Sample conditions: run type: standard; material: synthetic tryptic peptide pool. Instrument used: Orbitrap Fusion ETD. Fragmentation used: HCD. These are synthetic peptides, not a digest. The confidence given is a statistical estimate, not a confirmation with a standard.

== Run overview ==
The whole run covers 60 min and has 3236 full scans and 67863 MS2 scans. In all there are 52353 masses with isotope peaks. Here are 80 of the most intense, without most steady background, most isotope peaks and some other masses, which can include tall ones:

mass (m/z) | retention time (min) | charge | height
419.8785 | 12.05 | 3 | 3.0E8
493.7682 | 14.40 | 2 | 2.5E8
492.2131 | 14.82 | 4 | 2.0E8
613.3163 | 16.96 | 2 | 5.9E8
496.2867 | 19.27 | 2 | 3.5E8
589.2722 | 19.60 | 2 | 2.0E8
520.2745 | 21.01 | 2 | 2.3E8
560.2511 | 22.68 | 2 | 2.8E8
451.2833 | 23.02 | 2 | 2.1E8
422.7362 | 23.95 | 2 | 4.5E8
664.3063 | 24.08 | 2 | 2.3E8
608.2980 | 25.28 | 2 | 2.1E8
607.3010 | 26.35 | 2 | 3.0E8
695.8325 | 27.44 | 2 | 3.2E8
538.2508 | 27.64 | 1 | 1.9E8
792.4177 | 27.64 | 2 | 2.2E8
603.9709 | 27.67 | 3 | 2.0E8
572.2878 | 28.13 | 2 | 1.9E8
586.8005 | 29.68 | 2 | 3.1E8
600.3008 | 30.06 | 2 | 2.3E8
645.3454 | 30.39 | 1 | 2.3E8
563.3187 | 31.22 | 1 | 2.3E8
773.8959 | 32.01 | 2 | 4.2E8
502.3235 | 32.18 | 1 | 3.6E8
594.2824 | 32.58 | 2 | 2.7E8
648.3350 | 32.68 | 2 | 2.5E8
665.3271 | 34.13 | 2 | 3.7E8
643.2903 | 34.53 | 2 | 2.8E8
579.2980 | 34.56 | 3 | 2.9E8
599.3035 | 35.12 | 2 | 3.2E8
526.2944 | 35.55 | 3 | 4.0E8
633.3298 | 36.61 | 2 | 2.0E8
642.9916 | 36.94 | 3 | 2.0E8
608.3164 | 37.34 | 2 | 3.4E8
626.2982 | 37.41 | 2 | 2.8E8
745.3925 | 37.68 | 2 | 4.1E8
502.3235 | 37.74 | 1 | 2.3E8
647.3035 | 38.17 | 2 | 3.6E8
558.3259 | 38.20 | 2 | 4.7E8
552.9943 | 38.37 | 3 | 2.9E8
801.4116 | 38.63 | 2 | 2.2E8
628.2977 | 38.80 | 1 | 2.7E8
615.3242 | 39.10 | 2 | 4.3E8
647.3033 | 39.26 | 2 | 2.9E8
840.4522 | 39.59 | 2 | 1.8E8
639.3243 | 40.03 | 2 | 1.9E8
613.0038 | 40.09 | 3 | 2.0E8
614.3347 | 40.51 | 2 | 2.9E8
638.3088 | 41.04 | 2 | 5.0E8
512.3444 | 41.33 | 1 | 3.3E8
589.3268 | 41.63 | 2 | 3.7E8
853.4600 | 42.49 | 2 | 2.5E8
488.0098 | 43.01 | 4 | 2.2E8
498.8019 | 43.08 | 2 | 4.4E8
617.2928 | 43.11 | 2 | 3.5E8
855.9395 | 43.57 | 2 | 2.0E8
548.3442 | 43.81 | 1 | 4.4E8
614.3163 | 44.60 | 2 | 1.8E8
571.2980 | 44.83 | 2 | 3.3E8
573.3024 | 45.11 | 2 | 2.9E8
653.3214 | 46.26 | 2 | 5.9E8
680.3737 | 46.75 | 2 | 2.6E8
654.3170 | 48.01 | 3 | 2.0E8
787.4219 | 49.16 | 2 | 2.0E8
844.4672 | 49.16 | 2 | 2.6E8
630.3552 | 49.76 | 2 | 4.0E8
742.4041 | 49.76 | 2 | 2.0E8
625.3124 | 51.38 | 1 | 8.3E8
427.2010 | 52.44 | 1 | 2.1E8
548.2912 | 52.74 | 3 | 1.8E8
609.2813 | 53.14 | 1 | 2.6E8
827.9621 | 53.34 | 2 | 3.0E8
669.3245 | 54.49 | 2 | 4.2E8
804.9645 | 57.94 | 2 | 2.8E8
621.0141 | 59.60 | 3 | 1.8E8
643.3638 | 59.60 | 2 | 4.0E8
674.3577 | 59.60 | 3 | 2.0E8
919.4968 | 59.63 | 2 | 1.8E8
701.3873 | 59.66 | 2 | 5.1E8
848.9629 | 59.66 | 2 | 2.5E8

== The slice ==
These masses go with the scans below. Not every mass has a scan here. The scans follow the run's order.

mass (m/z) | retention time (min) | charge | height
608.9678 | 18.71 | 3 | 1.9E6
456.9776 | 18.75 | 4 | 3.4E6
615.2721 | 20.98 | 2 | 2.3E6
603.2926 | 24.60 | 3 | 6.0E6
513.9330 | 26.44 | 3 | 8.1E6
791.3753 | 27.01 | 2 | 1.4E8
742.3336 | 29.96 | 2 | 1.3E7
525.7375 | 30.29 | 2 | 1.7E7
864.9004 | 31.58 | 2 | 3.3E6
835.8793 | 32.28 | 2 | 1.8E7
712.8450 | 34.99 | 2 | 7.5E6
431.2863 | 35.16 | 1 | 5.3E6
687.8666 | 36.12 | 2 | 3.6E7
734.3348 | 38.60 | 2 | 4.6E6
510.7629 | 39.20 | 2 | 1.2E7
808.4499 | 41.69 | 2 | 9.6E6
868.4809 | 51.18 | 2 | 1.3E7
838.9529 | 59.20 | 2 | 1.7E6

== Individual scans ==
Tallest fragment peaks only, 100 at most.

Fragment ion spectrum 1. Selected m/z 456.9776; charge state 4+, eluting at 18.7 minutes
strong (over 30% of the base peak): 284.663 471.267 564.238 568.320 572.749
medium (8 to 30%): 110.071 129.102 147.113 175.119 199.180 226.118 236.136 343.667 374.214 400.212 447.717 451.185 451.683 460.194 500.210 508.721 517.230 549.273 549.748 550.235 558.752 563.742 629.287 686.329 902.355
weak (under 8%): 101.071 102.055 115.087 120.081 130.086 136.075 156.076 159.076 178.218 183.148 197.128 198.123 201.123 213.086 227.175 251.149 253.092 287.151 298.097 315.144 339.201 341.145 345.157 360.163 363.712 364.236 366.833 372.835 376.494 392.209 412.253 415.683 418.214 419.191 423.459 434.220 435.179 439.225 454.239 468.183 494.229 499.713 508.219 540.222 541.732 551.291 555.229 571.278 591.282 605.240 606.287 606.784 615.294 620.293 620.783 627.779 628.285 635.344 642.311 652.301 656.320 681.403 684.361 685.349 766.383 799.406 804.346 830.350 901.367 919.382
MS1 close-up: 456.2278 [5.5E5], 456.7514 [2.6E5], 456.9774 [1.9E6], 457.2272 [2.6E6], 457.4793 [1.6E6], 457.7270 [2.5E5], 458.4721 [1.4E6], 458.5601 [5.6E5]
Best hit: QWHSQHDPQLPPAQR 0.99
Assigned peaks:
m/z 175.119: y1
m/z 374.214: y3
m/z 471.267: y4
m/z 236.136: y4++
m/z 568.320: y5
m/z 284.663: y5++
m/z 681.403: y6
m/z 315.144: b2
m/z 804.346: b6
m/z 919.382: b7
m/z 460.194: b7++
m/z 508.721: b8++
m/z 572.749: b9++
m/z 629.287: b10++
m/z 454.239: y4-NH3
m/z 551.291: y5-NH3
m/z 435.179: b3-NH3
m/z 901.367: b7-H2O
m/z 902.355: b7-NH3
m/z 451.185: b7-H2O++
m/z 451.683: b7-NH3++
m/z 499.713: b8-H2O++
m/z 500.210: b8-NH3++
m/z 563.742: b9-H2O++
m/z 564.238: b9-NH3++
m/z 620.293: b10-H2O++
m/z 620.783: b10-NH3++
m/z 101.071: a1
m/z 287.151: a2
m/z 198.123: int. PQ-CO
m/z 213.086: int. DP
m/z 226.118: int. PQ
m/z 253.092: int. HD
m/z 339.201: int. PQL
m/z 341.145: int. DPQ
m/z 468.183: int. SQHD
m/z 110.071: immonium H

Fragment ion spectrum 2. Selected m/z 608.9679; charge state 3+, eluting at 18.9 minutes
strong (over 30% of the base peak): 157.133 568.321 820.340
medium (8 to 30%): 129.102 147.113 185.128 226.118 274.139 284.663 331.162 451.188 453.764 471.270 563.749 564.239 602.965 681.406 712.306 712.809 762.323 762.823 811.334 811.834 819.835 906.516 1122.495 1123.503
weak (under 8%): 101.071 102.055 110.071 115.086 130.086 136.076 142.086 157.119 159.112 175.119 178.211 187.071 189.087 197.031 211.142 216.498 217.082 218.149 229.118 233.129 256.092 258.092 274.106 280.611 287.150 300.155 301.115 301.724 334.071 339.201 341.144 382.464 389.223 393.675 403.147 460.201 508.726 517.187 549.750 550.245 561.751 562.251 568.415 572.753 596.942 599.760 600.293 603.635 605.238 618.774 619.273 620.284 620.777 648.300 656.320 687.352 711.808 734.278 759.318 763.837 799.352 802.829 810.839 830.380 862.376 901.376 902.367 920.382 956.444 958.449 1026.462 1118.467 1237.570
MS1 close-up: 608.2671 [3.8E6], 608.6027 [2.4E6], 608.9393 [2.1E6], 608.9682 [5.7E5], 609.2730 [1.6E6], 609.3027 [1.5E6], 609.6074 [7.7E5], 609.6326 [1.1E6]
Same neutral mass as scan 1, at another charge and at about the same time. The peaks in common include scan 1's b7++, b8++, b9++, y1, y4, y5, y5++ and y6.
Best hit: QWHSQHDPQLPPAQR 0.99
Assigned peaks:
m/z 175.119: y1
m/z 471.270: y4
m/z 568.321: y5
m/z 284.663: y5++
m/z 681.406: y6
m/z 906.516: y8
m/z 453.764: y8++
m/z 687.352: y12++
m/z 460.201: b7++
m/z 508.726: b8++
m/z 572.753: b9++
m/z 393.675: b6-H2O++
m/z 901.376: b7-H2O
m/z 902.367: b7-NH3
m/z 451.188: b7-H2O++
m/z 563.749: b9-H2O++
m/z 564.239: b9-NH3++
m/z 620.284: b10-H2O++
m/z 620.777: b10-NH3++
m/z 101.071: a1
m/z 287.150: a2
m/z 602.965: p-H2O+++
m/z 339.201: int. PQL
m/z 341.144: int. DPQ
m/z 110.071: immonium H

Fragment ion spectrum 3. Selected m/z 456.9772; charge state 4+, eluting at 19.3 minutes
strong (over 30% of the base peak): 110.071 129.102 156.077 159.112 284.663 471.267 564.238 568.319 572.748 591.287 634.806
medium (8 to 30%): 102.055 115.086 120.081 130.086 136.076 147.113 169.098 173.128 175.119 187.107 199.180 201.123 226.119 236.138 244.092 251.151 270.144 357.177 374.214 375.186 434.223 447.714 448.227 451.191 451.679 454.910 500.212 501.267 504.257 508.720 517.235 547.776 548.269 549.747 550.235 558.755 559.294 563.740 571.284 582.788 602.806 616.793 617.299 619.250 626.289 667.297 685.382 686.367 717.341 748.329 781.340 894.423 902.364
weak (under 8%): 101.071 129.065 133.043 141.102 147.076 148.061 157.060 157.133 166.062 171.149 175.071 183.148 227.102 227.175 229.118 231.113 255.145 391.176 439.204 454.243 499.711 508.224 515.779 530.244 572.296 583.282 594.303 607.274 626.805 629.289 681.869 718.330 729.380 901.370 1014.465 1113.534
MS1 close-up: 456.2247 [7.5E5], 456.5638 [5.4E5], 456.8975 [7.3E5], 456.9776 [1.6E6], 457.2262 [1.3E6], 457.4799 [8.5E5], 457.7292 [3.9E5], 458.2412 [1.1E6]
The same precursor as scan 1. Recurring here: that scan's b9++, b10++, y1, y3, y4, y4++, y5 and y5++.
Best hit: QWHSQHDPQLPPAQR 0.99
Assigned peaks:
m/z 175.119: y1
m/z 374.214: y3
m/z 471.267: y4
m/z 236.138: y4++
m/z 568.319: y5
m/z 284.663: y5++
m/z 504.257: y13+++
m/z 667.297: b5
m/z 508.720: b8++
m/z 572.748: b9++
m/z 629.289: b10++
m/z 454.243: y4-NH3
m/z 901.370: b7-H2O
m/z 451.191: b7-H2O++
m/z 451.679: b7-NH3++
m/z 499.711: b8-H2O++
m/z 563.740: b9-H2O++
m/z 564.238: b9-NH3++
m/z 717.341: b12-H2O++
m/z 101.071: a1
m/z 141.102: int. PA-CO
m/z 169.098: int. PA
m/z 226.119: int. PQ
m/z 110.071: immonium H

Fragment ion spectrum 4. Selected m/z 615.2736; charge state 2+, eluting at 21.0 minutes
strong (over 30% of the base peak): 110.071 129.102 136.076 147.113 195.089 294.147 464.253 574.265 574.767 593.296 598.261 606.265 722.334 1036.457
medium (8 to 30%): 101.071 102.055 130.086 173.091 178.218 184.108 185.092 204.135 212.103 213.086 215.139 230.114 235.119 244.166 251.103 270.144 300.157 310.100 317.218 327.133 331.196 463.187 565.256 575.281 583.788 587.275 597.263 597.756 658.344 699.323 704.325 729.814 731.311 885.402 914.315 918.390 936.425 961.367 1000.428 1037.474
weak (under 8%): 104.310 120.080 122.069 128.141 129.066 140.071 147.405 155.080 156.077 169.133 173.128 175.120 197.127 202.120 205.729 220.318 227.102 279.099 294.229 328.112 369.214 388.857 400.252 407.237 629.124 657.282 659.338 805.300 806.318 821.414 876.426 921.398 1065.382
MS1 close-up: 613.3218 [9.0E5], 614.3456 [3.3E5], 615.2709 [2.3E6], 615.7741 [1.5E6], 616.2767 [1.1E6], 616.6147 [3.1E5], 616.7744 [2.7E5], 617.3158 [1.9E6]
Best hit: QTDYEEGLM(ox)K 0.99
Assigned peaks:
m/z 147.113: y1
m/z 294.147: y2
m/z 407.237: y3
m/z 464.253: y4
m/z 593.296: y5
m/z 722.334: y6
m/z 885.402: y7
m/z 1000.428: y8
m/z 230.114: b2
m/z 129.102: y1-H2O
m/z 130.086: y1-NH3
m/z 400.252: y4-CH4SO
m/z 575.281: y5-H2O
m/z 658.344: y6-CH4SO
m/z 704.325: y6-H2O
m/z 821.414: y7-CH4SO
m/z 936.425: y8-CH4SO
m/z 1037.474: y9-CH4SO
m/z 212.103: b2-H2O
m/z 213.086: b2-NH3
m/z 327.133: b3-H2O
m/z 328.112: b3-NH3
m/z 805.300: b7-H2O
m/z 918.390: b8-H2O
m/z 101.071: a1
m/z 202.120: a2
m/z 606.265: p-H2O++
m/z 251.103: int. DY-CO
m/z 279.099: int. DY
m/z 300.157: int. EGL
m/z 102.055: immonium E
m/z 136.076: immonium Y
m/z 659.338: y6-CH4SO 13C

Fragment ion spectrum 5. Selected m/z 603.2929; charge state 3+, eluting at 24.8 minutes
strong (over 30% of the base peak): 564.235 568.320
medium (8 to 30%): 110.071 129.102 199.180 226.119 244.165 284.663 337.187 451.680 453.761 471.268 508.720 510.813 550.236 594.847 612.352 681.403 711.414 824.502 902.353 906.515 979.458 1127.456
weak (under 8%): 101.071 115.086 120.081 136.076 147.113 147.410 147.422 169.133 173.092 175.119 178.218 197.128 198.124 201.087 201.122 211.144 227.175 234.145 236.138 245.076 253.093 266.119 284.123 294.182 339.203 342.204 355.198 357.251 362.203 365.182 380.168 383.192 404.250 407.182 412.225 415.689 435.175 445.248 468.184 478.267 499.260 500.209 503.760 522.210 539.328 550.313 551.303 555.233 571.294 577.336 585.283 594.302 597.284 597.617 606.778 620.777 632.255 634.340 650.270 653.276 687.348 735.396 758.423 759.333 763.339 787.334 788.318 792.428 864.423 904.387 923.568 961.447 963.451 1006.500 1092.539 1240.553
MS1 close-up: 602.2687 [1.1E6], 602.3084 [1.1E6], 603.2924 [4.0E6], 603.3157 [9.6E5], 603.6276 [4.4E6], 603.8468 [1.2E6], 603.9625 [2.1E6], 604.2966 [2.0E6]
Relative to scan 3, the neutral mass is about 17.02 Da lighter. Shared peaks include that scan's y1, y4, y4++, y5 and y5++. Shifted by that mass, divided by the ion's charge: that scan's b5 to 650.270, b8++ to 500.209, b9++ to 564.235, b10++ to 620.777.
Best hit: (pyro)-QWHSQHDPQLPPAQR 0.99
Assigned peaks:
m/z 175.119: y1
m/z 471.268: y4
m/z 236.138: y4++
m/z 568.320: y5
m/z 284.663: y5++
m/z 681.403: y6
m/z 906.515: y8
m/z 453.761: y8++
m/z 687.348: y12++
m/z 435.175: b3
m/z 522.210: b4
m/z 650.270: b5
m/z 787.334: b6
m/z 902.353: b7
m/z 451.680: b7++
m/z 500.209: b8++
m/z 1127.456: b9
m/z 564.235: b9++
m/z 1240.553: b10
m/z 620.777: b10++
m/z 792.428: y7-NH3
m/z 445.248: y8-NH3++
m/z 571.294: y10-NH3++
m/z 253.093: b4-NH3++
m/z 632.255: b5-H2O
m/z 555.233: b9-H2O++
m/z 407.182: a3
m/z 759.333: a6
m/z 597.284: p-H2O+++
m/z 597.617: p-NH3+++
m/z 198.124: int. PQ-CO
m/z 211.144: int. LP
m/z 226.119: int. PQ
m/z 339.203: int. PQL
m/z 468.184: int. SQHD
m/z 101.071: immonium Q
m/z 110.071: immonium H

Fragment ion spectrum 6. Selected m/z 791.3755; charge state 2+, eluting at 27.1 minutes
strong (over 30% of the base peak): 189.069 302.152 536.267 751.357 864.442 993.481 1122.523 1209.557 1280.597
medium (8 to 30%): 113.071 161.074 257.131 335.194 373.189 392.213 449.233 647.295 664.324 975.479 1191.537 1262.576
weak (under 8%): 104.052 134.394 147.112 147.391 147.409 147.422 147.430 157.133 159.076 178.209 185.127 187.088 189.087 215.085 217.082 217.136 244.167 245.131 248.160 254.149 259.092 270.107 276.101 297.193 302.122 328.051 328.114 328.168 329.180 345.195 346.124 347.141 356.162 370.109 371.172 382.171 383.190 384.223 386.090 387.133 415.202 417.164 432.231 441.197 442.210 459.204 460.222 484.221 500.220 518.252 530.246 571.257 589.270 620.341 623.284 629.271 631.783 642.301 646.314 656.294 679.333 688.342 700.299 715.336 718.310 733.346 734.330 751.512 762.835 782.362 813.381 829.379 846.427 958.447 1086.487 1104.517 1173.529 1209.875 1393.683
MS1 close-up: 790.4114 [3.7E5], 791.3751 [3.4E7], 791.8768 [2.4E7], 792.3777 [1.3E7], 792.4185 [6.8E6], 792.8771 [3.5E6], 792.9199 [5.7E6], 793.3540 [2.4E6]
Best hit: GMLASEELSQSGGSTK 0.99
Assigned peaks:
m/z 147.112: y1
m/z 248.160: y2
m/z 335.194: y3
m/z 392.213: y4
m/z 449.233: y5
m/z 536.267: y6
m/z 664.324: y7
m/z 751.357: y8
m/z 864.442: y9
m/z 993.481: y10
m/z 1122.523: y11
m/z 1209.557: y12
m/z 1280.597: y13
m/z 1393.683: y14
m/z 189.069: b2
m/z 302.152: b3
m/z 373.189: b4
m/z 460.222: b5
m/z 589.270: b6
m/z 718.310: b7
m/z 518.252: y6-H2O
m/z 646.314: y7-H2O
m/z 647.295: y7-NH3
m/z 733.346: y8-H2O
m/z 734.330: y8-NH3
m/z 846.427: y9-H2O
m/z 975.479: y10-H2O
m/z 1104.517: y11-H2O
m/z 1191.537: y12-H2O
m/z 1262.576: y13-H2O
m/z 688.342: y14-H2O++
m/z 442.210: b5-H2O
m/z 571.257: b6-H2O
m/z 700.299: b7-H2O
m/z 813.381: b8-H2O
m/z 161.074: a2
m/z 345.195: a4
m/z 432.231: a5
m/z 782.362: p-H2O++
m/z 157.133: int. LA-CO
m/z 159.076: int. AS
m/z 185.127: int. LA
m/z 189.087: int. ST
m/z 217.082: int. SE
m/z 217.136: int. ML-CO
m/z 245.131: int. ML
m/z 259.092: int. EE
m/z 328.114: int. SEE-H2O
m/z 329.180: int. LSQ
m/z 346.124: int. SEE
m/z 417.164: int. ASEE
m/z 459.204: int. SEEL
m/z 104.052: immonium M

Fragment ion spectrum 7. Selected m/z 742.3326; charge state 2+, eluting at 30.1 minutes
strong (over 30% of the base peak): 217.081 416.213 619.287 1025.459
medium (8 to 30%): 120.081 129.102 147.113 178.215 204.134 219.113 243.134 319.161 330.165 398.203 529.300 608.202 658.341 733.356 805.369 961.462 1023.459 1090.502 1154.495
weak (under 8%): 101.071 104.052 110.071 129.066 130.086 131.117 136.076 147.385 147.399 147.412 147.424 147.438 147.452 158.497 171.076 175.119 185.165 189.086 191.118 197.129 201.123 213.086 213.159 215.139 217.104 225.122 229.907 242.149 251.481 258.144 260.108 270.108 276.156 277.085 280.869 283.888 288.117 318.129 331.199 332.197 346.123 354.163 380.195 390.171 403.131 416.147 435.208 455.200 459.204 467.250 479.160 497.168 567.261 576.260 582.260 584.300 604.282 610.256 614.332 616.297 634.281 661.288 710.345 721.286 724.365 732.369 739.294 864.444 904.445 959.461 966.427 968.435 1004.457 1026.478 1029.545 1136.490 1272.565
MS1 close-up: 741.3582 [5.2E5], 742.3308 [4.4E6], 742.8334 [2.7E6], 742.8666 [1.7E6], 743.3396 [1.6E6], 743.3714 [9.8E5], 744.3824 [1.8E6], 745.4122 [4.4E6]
Best hit: TDIEGYM(ox)ELPDGK 0.99
Assigned peaks:
m/z 147.113: y1
m/z 204.134: y2
m/z 319.161: y3
m/z 416.213: y4
m/z 529.300: y5
m/z 658.341: y6
m/z 805.369: y7
m/z 968.435: y8
m/z 1025.459: y9
m/z 1154.495: y10
m/z 217.081: b2
m/z 330.165: b3
m/z 459.204: b4
m/z 129.102: y1-H2O
m/z 130.086: y1-NH3
m/z 398.203: y4-H2O
m/z 904.445: y8-CH4SO
m/z 961.462: y9-CH4SO
m/z 1090.502: y10-CH4SO
m/z 1136.490: y10-H2O
m/z 661.288: b6-H2O
m/z 1004.457: b9-CH4SO
m/z 189.086: a2
m/z 213.086: int. PD
m/z 215.139: int. IE-CO
m/z 225.122: int. IE-H2O
m/z 243.134: int. IE
m/z 270.108: int. PDG
m/z 277.085: int. M(ox)E
m/z 390.171: int. M(ox)EL
m/z 497.168: int. EGYM(ox)
m/z 104.052: immonium M
m/z 136.076: immonium Y
m/z 1026.478: y9 13C

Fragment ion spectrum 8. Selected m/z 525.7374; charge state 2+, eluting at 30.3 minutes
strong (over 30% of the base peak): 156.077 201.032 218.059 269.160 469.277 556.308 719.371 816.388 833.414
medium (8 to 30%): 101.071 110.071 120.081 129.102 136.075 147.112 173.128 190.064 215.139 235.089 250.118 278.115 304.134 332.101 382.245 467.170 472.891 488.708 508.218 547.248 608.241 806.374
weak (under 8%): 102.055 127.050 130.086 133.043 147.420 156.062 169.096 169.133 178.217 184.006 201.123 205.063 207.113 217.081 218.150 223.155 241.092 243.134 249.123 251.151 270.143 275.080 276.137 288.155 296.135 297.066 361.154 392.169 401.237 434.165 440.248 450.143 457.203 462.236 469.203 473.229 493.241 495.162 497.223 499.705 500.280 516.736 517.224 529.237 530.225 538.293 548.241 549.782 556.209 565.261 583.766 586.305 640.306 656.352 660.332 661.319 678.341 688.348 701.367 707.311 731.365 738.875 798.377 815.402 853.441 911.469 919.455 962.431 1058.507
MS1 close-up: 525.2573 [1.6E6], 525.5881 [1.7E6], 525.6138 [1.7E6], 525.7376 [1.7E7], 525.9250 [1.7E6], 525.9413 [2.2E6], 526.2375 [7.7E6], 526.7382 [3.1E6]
Best hit: GC(cam)NYSSLLH 0.99
Assigned peaks:
m/z 156.077: y1
m/z 269.160: y2
m/z 382.245: y3
m/z 469.277: y4
m/z 556.308: y5
m/z 719.371: y6
m/z 833.414: y7
m/z 497.223: y8++
m/z 218.059: b2
m/z 332.101: b3
m/z 495.162: b4
m/z 251.151: y2-H2O
m/z 538.293: y5-H2O
m/z 701.367: y6-H2O
m/z 815.402: y7-H2O
m/z 816.388: y7-NH3
m/z 488.708: y8-NH3++
m/z 190.064: a2
m/z 467.170: a4
m/z 516.736: p-H2O++
m/z 517.224: p-NH3++
m/z 173.128: int. SL-CO
m/z 201.123: int. SL
m/z 250.118: int. NY-CO
m/z 270.143: int. SSL-H2O
m/z 275.080: int. C(cam)N
m/z 278.115: int. NY
m/z 288.155: int. SSL
m/z 401.237: int. SSLL
m/z 110.071: immonium H
m/z 133.043: immonium C(cam)
m/z 136.075: immonium Y

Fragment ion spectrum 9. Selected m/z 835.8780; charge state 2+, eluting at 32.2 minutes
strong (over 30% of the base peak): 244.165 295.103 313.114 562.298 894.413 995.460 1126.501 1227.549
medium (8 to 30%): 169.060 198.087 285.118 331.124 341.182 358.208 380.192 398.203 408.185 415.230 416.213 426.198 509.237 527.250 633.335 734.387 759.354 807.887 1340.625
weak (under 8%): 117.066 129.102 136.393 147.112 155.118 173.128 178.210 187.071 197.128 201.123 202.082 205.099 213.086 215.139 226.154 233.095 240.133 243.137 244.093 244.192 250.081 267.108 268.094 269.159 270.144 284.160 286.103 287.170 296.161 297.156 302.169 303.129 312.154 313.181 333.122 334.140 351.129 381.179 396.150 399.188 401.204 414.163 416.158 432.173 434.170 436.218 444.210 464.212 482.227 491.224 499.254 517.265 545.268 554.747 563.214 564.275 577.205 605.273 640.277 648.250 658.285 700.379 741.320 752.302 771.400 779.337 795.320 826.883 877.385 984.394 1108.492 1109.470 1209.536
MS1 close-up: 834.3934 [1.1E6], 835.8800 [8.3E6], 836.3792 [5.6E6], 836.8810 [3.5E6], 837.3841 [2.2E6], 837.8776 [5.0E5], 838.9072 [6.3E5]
Best hit: EGGSITMTC(cam)TAFGNPK 0.99
Assigned peaks:
m/z 147.112: y1
m/z 244.165: y2
m/z 358.208: y3
m/z 415.230: y4
m/z 562.298: y5
m/z 633.335: y6
m/z 734.387: y7
m/z 894.413: y8
m/z 995.460: y9
m/z 1126.501: y10
m/z 1227.549: y11
m/z 1340.625: y12
m/z 187.071: b2
m/z 244.093: b3
m/z 331.124: b4
m/z 444.210: b5
m/z 129.102: y1-H2O
m/z 226.154: y2-H2O
m/z 341.182: y3-NH3
m/z 398.203: y4-NH3
m/z 877.385: y8-NH3
m/z 1108.492: y10-H2O
m/z 554.747: y10-H2O++
m/z 1209.536: y11-H2O
m/z 605.273: y11-H2O++
m/z 169.060: b2-H2O
m/z 313.114: b4-H2O
m/z 426.198: b5-H2O
m/z 527.250: b6-H2O
m/z 658.285: b7-H2O
m/z 303.129: a4
m/z 416.213: a5
m/z 173.128: int. SI-CO
m/z 197.128: int. IT-H2O
m/z 201.123: int. SI
m/z 202.082: int. GGS
m/z 205.099: int. FG
m/z 215.139: int. IT
m/z 233.095: int. TM
m/z 284.160: int. SIT-H2O
m/z 302.169: int. SIT
m/z 333.122: int. C(cam)TA
m/z 334.140: int. TMT
m/z 434.170: int. TC(cam)TA

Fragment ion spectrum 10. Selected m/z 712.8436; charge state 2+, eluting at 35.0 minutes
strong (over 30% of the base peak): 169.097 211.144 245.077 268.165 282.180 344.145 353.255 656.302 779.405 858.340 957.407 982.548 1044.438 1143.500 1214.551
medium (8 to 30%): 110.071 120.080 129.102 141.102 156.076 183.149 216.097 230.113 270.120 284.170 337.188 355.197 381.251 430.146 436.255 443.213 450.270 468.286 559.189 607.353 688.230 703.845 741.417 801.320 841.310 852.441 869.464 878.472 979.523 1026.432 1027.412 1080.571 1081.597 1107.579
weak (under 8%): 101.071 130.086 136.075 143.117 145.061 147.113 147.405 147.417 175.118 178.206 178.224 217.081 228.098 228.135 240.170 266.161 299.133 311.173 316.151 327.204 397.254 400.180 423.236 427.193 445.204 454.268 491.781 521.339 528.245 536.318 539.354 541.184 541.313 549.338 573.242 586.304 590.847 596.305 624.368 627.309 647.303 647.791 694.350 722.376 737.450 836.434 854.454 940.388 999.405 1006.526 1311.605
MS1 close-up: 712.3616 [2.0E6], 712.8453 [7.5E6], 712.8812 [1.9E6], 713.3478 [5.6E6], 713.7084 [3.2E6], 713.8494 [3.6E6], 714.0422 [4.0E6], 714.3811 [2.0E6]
Best hit: LPAVSVGLEEC(cam)NH 0.99
Assigned peaks:
m/z 156.076: y1
m/z 270.120: y2
m/z 430.146: y3
m/z 559.189: y4
m/z 688.230: y5
m/z 801.320: y6
m/z 858.340: y7
m/z 957.407: y8
m/z 1044.438: y9
m/z 1143.500: y10
m/z 1214.551: y11
m/z 1311.605: y12
m/z 656.302: y12++
m/z 211.144: b2
m/z 282.180: b3
m/z 381.251: b4
m/z 468.286: b5
m/z 624.368: b7
m/z 737.450: b8
m/z 541.184: y4-H2O
m/z 841.310: y7-NH3
m/z 940.388: y8-NH3
m/z 1026.432: y9-H2O
m/z 1027.412: y9-NH3
m/z 647.303: y12-H2O++
m/z 647.791: y12-NH3++
m/z 450.270: b5-H2O
m/z 549.338: b6-H2O
m/z 183.149: a2
m/z 353.255: a4
m/z 703.845: p-H2O++
m/z 141.102: int. PA-CO
m/z 169.097: int. PA
m/z 268.165: int. PAV
m/z 355.197: int. PAVS
m/z 454.268: int. PAVSV
m/z 110.071: immonium H

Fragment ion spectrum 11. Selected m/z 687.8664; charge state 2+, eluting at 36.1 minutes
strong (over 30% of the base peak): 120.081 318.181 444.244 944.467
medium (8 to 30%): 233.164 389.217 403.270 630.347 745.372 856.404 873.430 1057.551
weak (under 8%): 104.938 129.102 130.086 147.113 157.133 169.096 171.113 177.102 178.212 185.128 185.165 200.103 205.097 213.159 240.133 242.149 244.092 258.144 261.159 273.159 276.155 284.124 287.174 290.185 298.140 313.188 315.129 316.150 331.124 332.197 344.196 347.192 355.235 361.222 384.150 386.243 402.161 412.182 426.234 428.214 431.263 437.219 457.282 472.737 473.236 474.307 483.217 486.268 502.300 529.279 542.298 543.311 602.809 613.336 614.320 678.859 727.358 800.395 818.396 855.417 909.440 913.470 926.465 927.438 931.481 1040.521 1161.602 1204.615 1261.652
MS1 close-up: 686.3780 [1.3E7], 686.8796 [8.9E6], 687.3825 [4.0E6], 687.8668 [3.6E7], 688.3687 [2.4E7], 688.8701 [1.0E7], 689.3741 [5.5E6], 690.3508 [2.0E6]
Best hit: LGFLAQDSVPAEK 0.99
Assigned peaks:
m/z 147.113: y1
m/z 276.155: y2
m/z 347.192: y3
m/z 444.244: y4
m/z 543.311: y5
m/z 873.430: y8
m/z 437.219: y8++
m/z 944.467: y9
m/z 472.737: y9++
m/z 1057.551: y10
m/z 529.279: y10++
m/z 1204.615: y11
m/z 602.809: y11++
m/z 1261.652: y12
m/z 171.113: b2
m/z 318.181: b3
m/z 431.263: b4
m/z 502.300: b5
m/z 931.481: b9
m/z 129.102: y1-H2O
m/z 130.086: y1-NH3
m/z 258.144: y2-H2O
m/z 426.234: y4-H2O
m/z 855.417: y8-H2O
m/z 856.404: y8-NH3
m/z 428.214: y8-H2O++
m/z 926.465: y9-H2O
m/z 927.438: y9-NH3
m/z 1040.521: y10-NH3
m/z 613.336: b6-NH3
m/z 913.470: b9-H2O
m/z 290.185: a3
m/z 403.270: a4
m/z 474.307: a5
m/z 678.859: p-H2O++
m/z 157.133: int. LA-CO
m/z 169.096: int. PA
m/z 177.102: int. GF-CO
m/z 185.128: int. LA
m/z 200.103: int. AQ
m/z 205.097: int. GF
m/z 233.164: int. FL-CO
m/z 244.092: int. QD
m/z 261.159: int. FL
m/z 298.140: int. PAE
m/z 313.188: int. LAQ
m/z 315.129: int. AQD
m/z 331.124: int. QDS
m/z 332.197: int. FLA
m/z 389.217: int. GFLA
m/z 402.161: int. AQDS
m/z 120.081: immonium F

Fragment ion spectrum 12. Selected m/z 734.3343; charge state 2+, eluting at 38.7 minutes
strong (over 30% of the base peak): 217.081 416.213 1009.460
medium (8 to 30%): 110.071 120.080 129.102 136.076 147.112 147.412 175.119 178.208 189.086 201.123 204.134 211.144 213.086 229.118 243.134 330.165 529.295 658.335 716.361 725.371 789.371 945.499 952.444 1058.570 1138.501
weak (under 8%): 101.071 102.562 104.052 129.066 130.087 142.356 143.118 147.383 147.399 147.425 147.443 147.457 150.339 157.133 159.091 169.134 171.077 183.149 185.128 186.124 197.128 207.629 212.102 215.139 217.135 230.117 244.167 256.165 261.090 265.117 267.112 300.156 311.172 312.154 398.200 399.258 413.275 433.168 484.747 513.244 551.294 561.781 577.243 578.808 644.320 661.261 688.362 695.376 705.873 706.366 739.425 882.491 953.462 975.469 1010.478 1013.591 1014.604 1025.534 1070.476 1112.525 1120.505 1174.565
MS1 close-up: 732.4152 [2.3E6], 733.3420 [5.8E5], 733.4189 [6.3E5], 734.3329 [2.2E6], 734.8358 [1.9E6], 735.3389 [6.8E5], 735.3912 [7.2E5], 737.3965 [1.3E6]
Relative to scan 7, the neutral mass is about 16.00 Da lighter. Recurring here: scan 7's b2, b3, y1, y2, y4, y5 and y6. Moved by the same mass: that scan's y7 to 789.371, y8 to 952.444, y9 to 1009.460, y10 to 1138.501.
Best hit: TDIEGYMELPDGK 0.99
Assigned peaks:
m/z 147.112: y1
m/z 204.134: y2
m/z 416.213: y4
m/z 529.295: y5
m/z 658.335: y6
m/z 789.371: y7
m/z 952.444: y8
m/z 1009.460: y9
m/z 1138.501: y10
m/z 217.081: b2
m/z 330.165: b3
m/z 129.102: y1-H2O
m/z 130.087: y1-NH3
m/z 186.124: y2-H2O
m/z 398.200: y4-H2O
m/z 1120.505: y10-H2O
m/z 312.154: b3-H2O
m/z 189.086: a2
m/z 183.149: int. LP-CO
m/z 201.123: int. DI-CO
m/z 211.144: int. LP
m/z 213.086: int. PD
m/z 215.139: int. IE-CO
m/z 229.118: int. DI
m/z 243.134: int. IE
m/z 261.090: int. ME
m/z 300.156: int. IEG
m/z 104.052: immonium M
m/z 136.076: immonium Y
m/z 953.462: y8 13C
m/z 1010.478: y9 13C

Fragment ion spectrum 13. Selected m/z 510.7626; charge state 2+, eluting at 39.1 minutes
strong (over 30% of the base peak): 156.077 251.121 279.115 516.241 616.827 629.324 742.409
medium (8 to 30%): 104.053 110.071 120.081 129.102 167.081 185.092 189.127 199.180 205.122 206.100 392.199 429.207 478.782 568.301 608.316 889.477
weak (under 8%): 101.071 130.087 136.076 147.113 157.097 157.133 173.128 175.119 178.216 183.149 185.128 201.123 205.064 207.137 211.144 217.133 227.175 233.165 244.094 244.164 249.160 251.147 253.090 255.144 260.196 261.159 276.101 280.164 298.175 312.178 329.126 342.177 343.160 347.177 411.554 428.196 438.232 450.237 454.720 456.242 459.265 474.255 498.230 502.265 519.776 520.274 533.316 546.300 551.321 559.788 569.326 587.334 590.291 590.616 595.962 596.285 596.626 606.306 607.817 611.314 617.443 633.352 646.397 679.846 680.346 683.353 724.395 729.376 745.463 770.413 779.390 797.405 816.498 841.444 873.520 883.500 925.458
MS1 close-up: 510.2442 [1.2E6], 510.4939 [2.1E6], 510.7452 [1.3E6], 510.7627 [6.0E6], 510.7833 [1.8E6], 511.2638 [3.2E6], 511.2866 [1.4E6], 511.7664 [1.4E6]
Best hit: MFLISSSVH 0.99
Assigned peaks:
m/z 156.077: y1
m/z 255.144: y2
m/z 342.177: y3
m/z 429.207: y4
m/z 516.241: y5
m/z 629.324: y6
m/z 742.409: y7
m/z 889.477: y8
m/z 279.115: b2
m/z 392.199: b3
m/z 206.100: y4-H2O++
m/z 498.230: y5-H2O
m/z 611.314: y6-H2O
m/z 724.395: y7-H2O
m/z 251.121: a2
m/z 173.128: int. IS-CO
m/z 199.180: int. LI-CO
m/z 201.123: int. IS
m/z 227.175: int. LI
m/z 233.165: int. FL-CO
m/z 261.159: int. FL
m/z 104.053: immonium M
m/z 110.071: immonium H
m/z 120.081: immonium F

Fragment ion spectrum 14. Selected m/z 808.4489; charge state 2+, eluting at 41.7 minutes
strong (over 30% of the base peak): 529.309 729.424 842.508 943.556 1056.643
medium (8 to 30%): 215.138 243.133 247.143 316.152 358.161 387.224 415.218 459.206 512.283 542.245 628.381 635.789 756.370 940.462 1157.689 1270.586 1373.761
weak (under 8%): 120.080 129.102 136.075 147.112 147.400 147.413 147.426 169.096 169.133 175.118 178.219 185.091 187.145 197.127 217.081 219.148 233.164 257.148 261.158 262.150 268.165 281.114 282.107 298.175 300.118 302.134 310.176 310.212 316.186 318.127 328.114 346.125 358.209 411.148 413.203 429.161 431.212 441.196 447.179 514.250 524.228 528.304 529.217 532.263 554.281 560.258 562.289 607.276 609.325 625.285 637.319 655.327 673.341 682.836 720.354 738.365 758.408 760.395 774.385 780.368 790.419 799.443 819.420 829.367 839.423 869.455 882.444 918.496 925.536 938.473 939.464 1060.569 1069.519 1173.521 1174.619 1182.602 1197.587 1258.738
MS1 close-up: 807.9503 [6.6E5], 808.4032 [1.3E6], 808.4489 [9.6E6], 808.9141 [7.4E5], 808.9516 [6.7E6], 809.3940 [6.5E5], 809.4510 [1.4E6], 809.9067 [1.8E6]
Best hit: LEDTTLTITVPAVSR 0.99
Assigned peaks:
m/z 175.118: y1
m/z 262.150: y2
m/z 529.309: y5
m/z 628.381: y6
m/z 729.424: y7
m/z 842.508: y8
m/z 943.556: y9
m/z 1056.643: y10
m/z 1157.689: y11
m/z 1258.738: y12
m/z 1373.761: y13
m/z 243.133: b2
m/z 358.161: b3
m/z 459.206: b4
m/z 560.258: b5
m/z 673.341: b6
m/z 774.385: b7
m/z 512.283: y5-NH3
m/z 925.536: y9-H2O
m/z 441.196: b4-H2O
m/z 542.245: b5-H2O
m/z 655.327: b6-H2O
m/z 756.370: b7-H2O
m/z 869.455: b8-H2O
m/z 215.138: a2
m/z 431.212: a4
m/z 532.263: a5
m/z 799.443: p-H2O++
m/z 169.096: int. PA
m/z 169.133: int. VP-CO
m/z 197.127: int. VP
m/z 217.081: int. DT
m/z 268.165: int. VPA
m/z 298.175: int. TVP
m/z 300.118: int. DTT-H2O
m/z 316.186: int. TTL
m/z 318.127: int. DTT
m/z 328.114: int. EDT-H2O
m/z 346.125: int. EDT

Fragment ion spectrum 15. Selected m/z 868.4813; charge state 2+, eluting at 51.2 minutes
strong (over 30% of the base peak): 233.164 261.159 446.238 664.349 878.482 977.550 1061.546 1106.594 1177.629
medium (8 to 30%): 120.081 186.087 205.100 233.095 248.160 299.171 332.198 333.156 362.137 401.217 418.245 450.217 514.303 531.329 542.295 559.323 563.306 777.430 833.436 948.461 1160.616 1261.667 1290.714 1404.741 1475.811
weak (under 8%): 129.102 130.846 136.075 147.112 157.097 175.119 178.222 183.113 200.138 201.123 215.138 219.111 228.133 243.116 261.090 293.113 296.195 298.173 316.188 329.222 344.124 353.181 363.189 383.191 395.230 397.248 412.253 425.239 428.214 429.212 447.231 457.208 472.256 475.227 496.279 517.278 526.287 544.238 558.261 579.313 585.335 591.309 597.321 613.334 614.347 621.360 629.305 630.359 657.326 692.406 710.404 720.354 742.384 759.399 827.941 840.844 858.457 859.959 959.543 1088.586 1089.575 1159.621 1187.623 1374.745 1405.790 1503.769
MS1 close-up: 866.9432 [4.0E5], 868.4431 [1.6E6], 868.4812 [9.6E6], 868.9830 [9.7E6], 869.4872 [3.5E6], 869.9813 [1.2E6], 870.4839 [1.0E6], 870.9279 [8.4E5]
Best hit: LFANIAEVTITISDTK 0.99
Assigned peaks:
m/z 147.112: y1
m/z 248.160: y2
m/z 363.189: y3
m/z 450.217: y4
m/z 563.306: y5
m/z 664.349: y6
m/z 777.430: y7
m/z 878.482: y8
m/z 977.550: y9
m/z 1106.594: y10
m/z 1177.629: y11
m/z 1290.714: y12
m/z 1404.741: y13
m/z 1475.811: y14
m/z 261.159: b2
m/z 332.198: b3
m/z 446.238: b4
m/z 559.323: b5
m/z 630.359: b6
m/z 759.399: b7
m/z 129.102: y1-H2O
m/z 1088.586: y10-H2O
m/z 1089.575: y10-NH3
m/z 1159.621: y11-H2O
m/z 1160.616: y11-NH3
m/z 429.212: b4-NH3
m/z 542.295: b5-NH3
m/z 613.334: b6-NH3
m/z 742.384: b7-NH3
m/z 233.164: a2
m/z 418.245: a4
m/z 531.329: a5
m/z 859.959: p-NH3++
m/z 183.113: int. VT-H2O
m/z 186.087: int. AN
m/z 200.138: int. NI-CO
m/z 201.123: int. VT
m/z 215.138: int. TI
m/z 219.111: int. FA
m/z 228.133: int. NI
m/z 298.173: int. TIT-H2O
m/z 299.171: int. ANI
m/z 316.188: int. TIT
m/z 333.156: int. FAN
m/z 428.214: int. NIAE
m/z 120.081: immonium F

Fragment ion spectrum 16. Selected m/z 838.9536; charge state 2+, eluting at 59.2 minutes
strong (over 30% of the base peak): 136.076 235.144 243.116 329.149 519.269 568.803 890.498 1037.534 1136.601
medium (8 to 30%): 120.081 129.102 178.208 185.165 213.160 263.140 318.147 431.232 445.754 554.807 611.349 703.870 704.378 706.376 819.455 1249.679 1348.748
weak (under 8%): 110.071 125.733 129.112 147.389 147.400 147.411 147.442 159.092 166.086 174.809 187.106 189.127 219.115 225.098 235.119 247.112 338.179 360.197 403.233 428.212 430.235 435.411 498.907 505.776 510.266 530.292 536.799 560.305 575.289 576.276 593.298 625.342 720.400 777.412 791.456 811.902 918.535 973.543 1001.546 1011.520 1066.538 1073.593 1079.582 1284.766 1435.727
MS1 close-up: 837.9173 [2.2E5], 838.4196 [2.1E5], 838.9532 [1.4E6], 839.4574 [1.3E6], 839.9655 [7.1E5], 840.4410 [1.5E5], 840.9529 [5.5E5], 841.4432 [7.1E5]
Best hit: VSDKYLLAM(ox)VIVYF 0.99
Assigned peaks:
m/z 166.086: y1
m/z 329.149: y2
m/z 428.212: y3
m/z 187.106: b2
m/z 430.235: b4
m/z 593.298: b5
m/z 706.376: b6
m/z 819.455: b7
m/z 890.498: b8
m/z 445.754: b8++
m/z 1037.534: b9
m/z 519.269: b9++
m/z 1136.601: b10
m/z 568.803: b10++
m/z 1249.679: b11
m/z 625.342: b11++
m/z 1348.748: b12
m/z 575.289: b5-H2O
m/z 576.276: b5-NH3
m/z 973.543: b9-CH4SO
m/z 510.266: b9-H2O++
m/z 1284.766: b12-CH4SO
m/z 791.456: a7
m/z 185.165: int. VI-CO
m/z 213.160: int. VI
m/z 219.115: int. M(ox)V-CO
m/z 235.144: int. VY-CO
m/z 247.112: int. M(ox)V
m/z 263.140: int. VY
m/z 318.147: int. AM(ox)V
m/z 360.197: int. M(ox)VI
m/z 431.232: int. LAM(ox)V
m/z 120.081: immonium F
m/z 136.076: immonium Y

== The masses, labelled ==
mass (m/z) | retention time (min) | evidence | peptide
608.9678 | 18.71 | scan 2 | QWHSQHDPQLPPAQR
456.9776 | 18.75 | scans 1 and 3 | QWHSQHDPQLPPAQR
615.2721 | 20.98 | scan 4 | QTDYEEGLM(ox)K
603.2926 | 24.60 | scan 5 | (pyro)-QWHSQHDPQLPPAQR
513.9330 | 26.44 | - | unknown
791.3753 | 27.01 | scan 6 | GMLASEELSQSGGSTK
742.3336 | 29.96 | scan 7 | TDIEGYM(ox)ELPDGK
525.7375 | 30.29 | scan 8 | GC(cam)NYSSLLH
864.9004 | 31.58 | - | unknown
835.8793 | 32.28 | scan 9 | EGGSITMTC(cam)TAFGNPK
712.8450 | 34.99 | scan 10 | LPAVSVGLEEC(cam)NH
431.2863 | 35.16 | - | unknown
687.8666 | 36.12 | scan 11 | LGFLAQDSVPAEK
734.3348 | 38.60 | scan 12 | TDIEGYMELPDGK
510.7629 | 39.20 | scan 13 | MFLISSSVH
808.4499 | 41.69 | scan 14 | LEDTTLTITVPAVSR
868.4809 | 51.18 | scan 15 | LFANIAEVTITISDTK
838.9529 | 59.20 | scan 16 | VSDKYLLAM(ox)VIVYF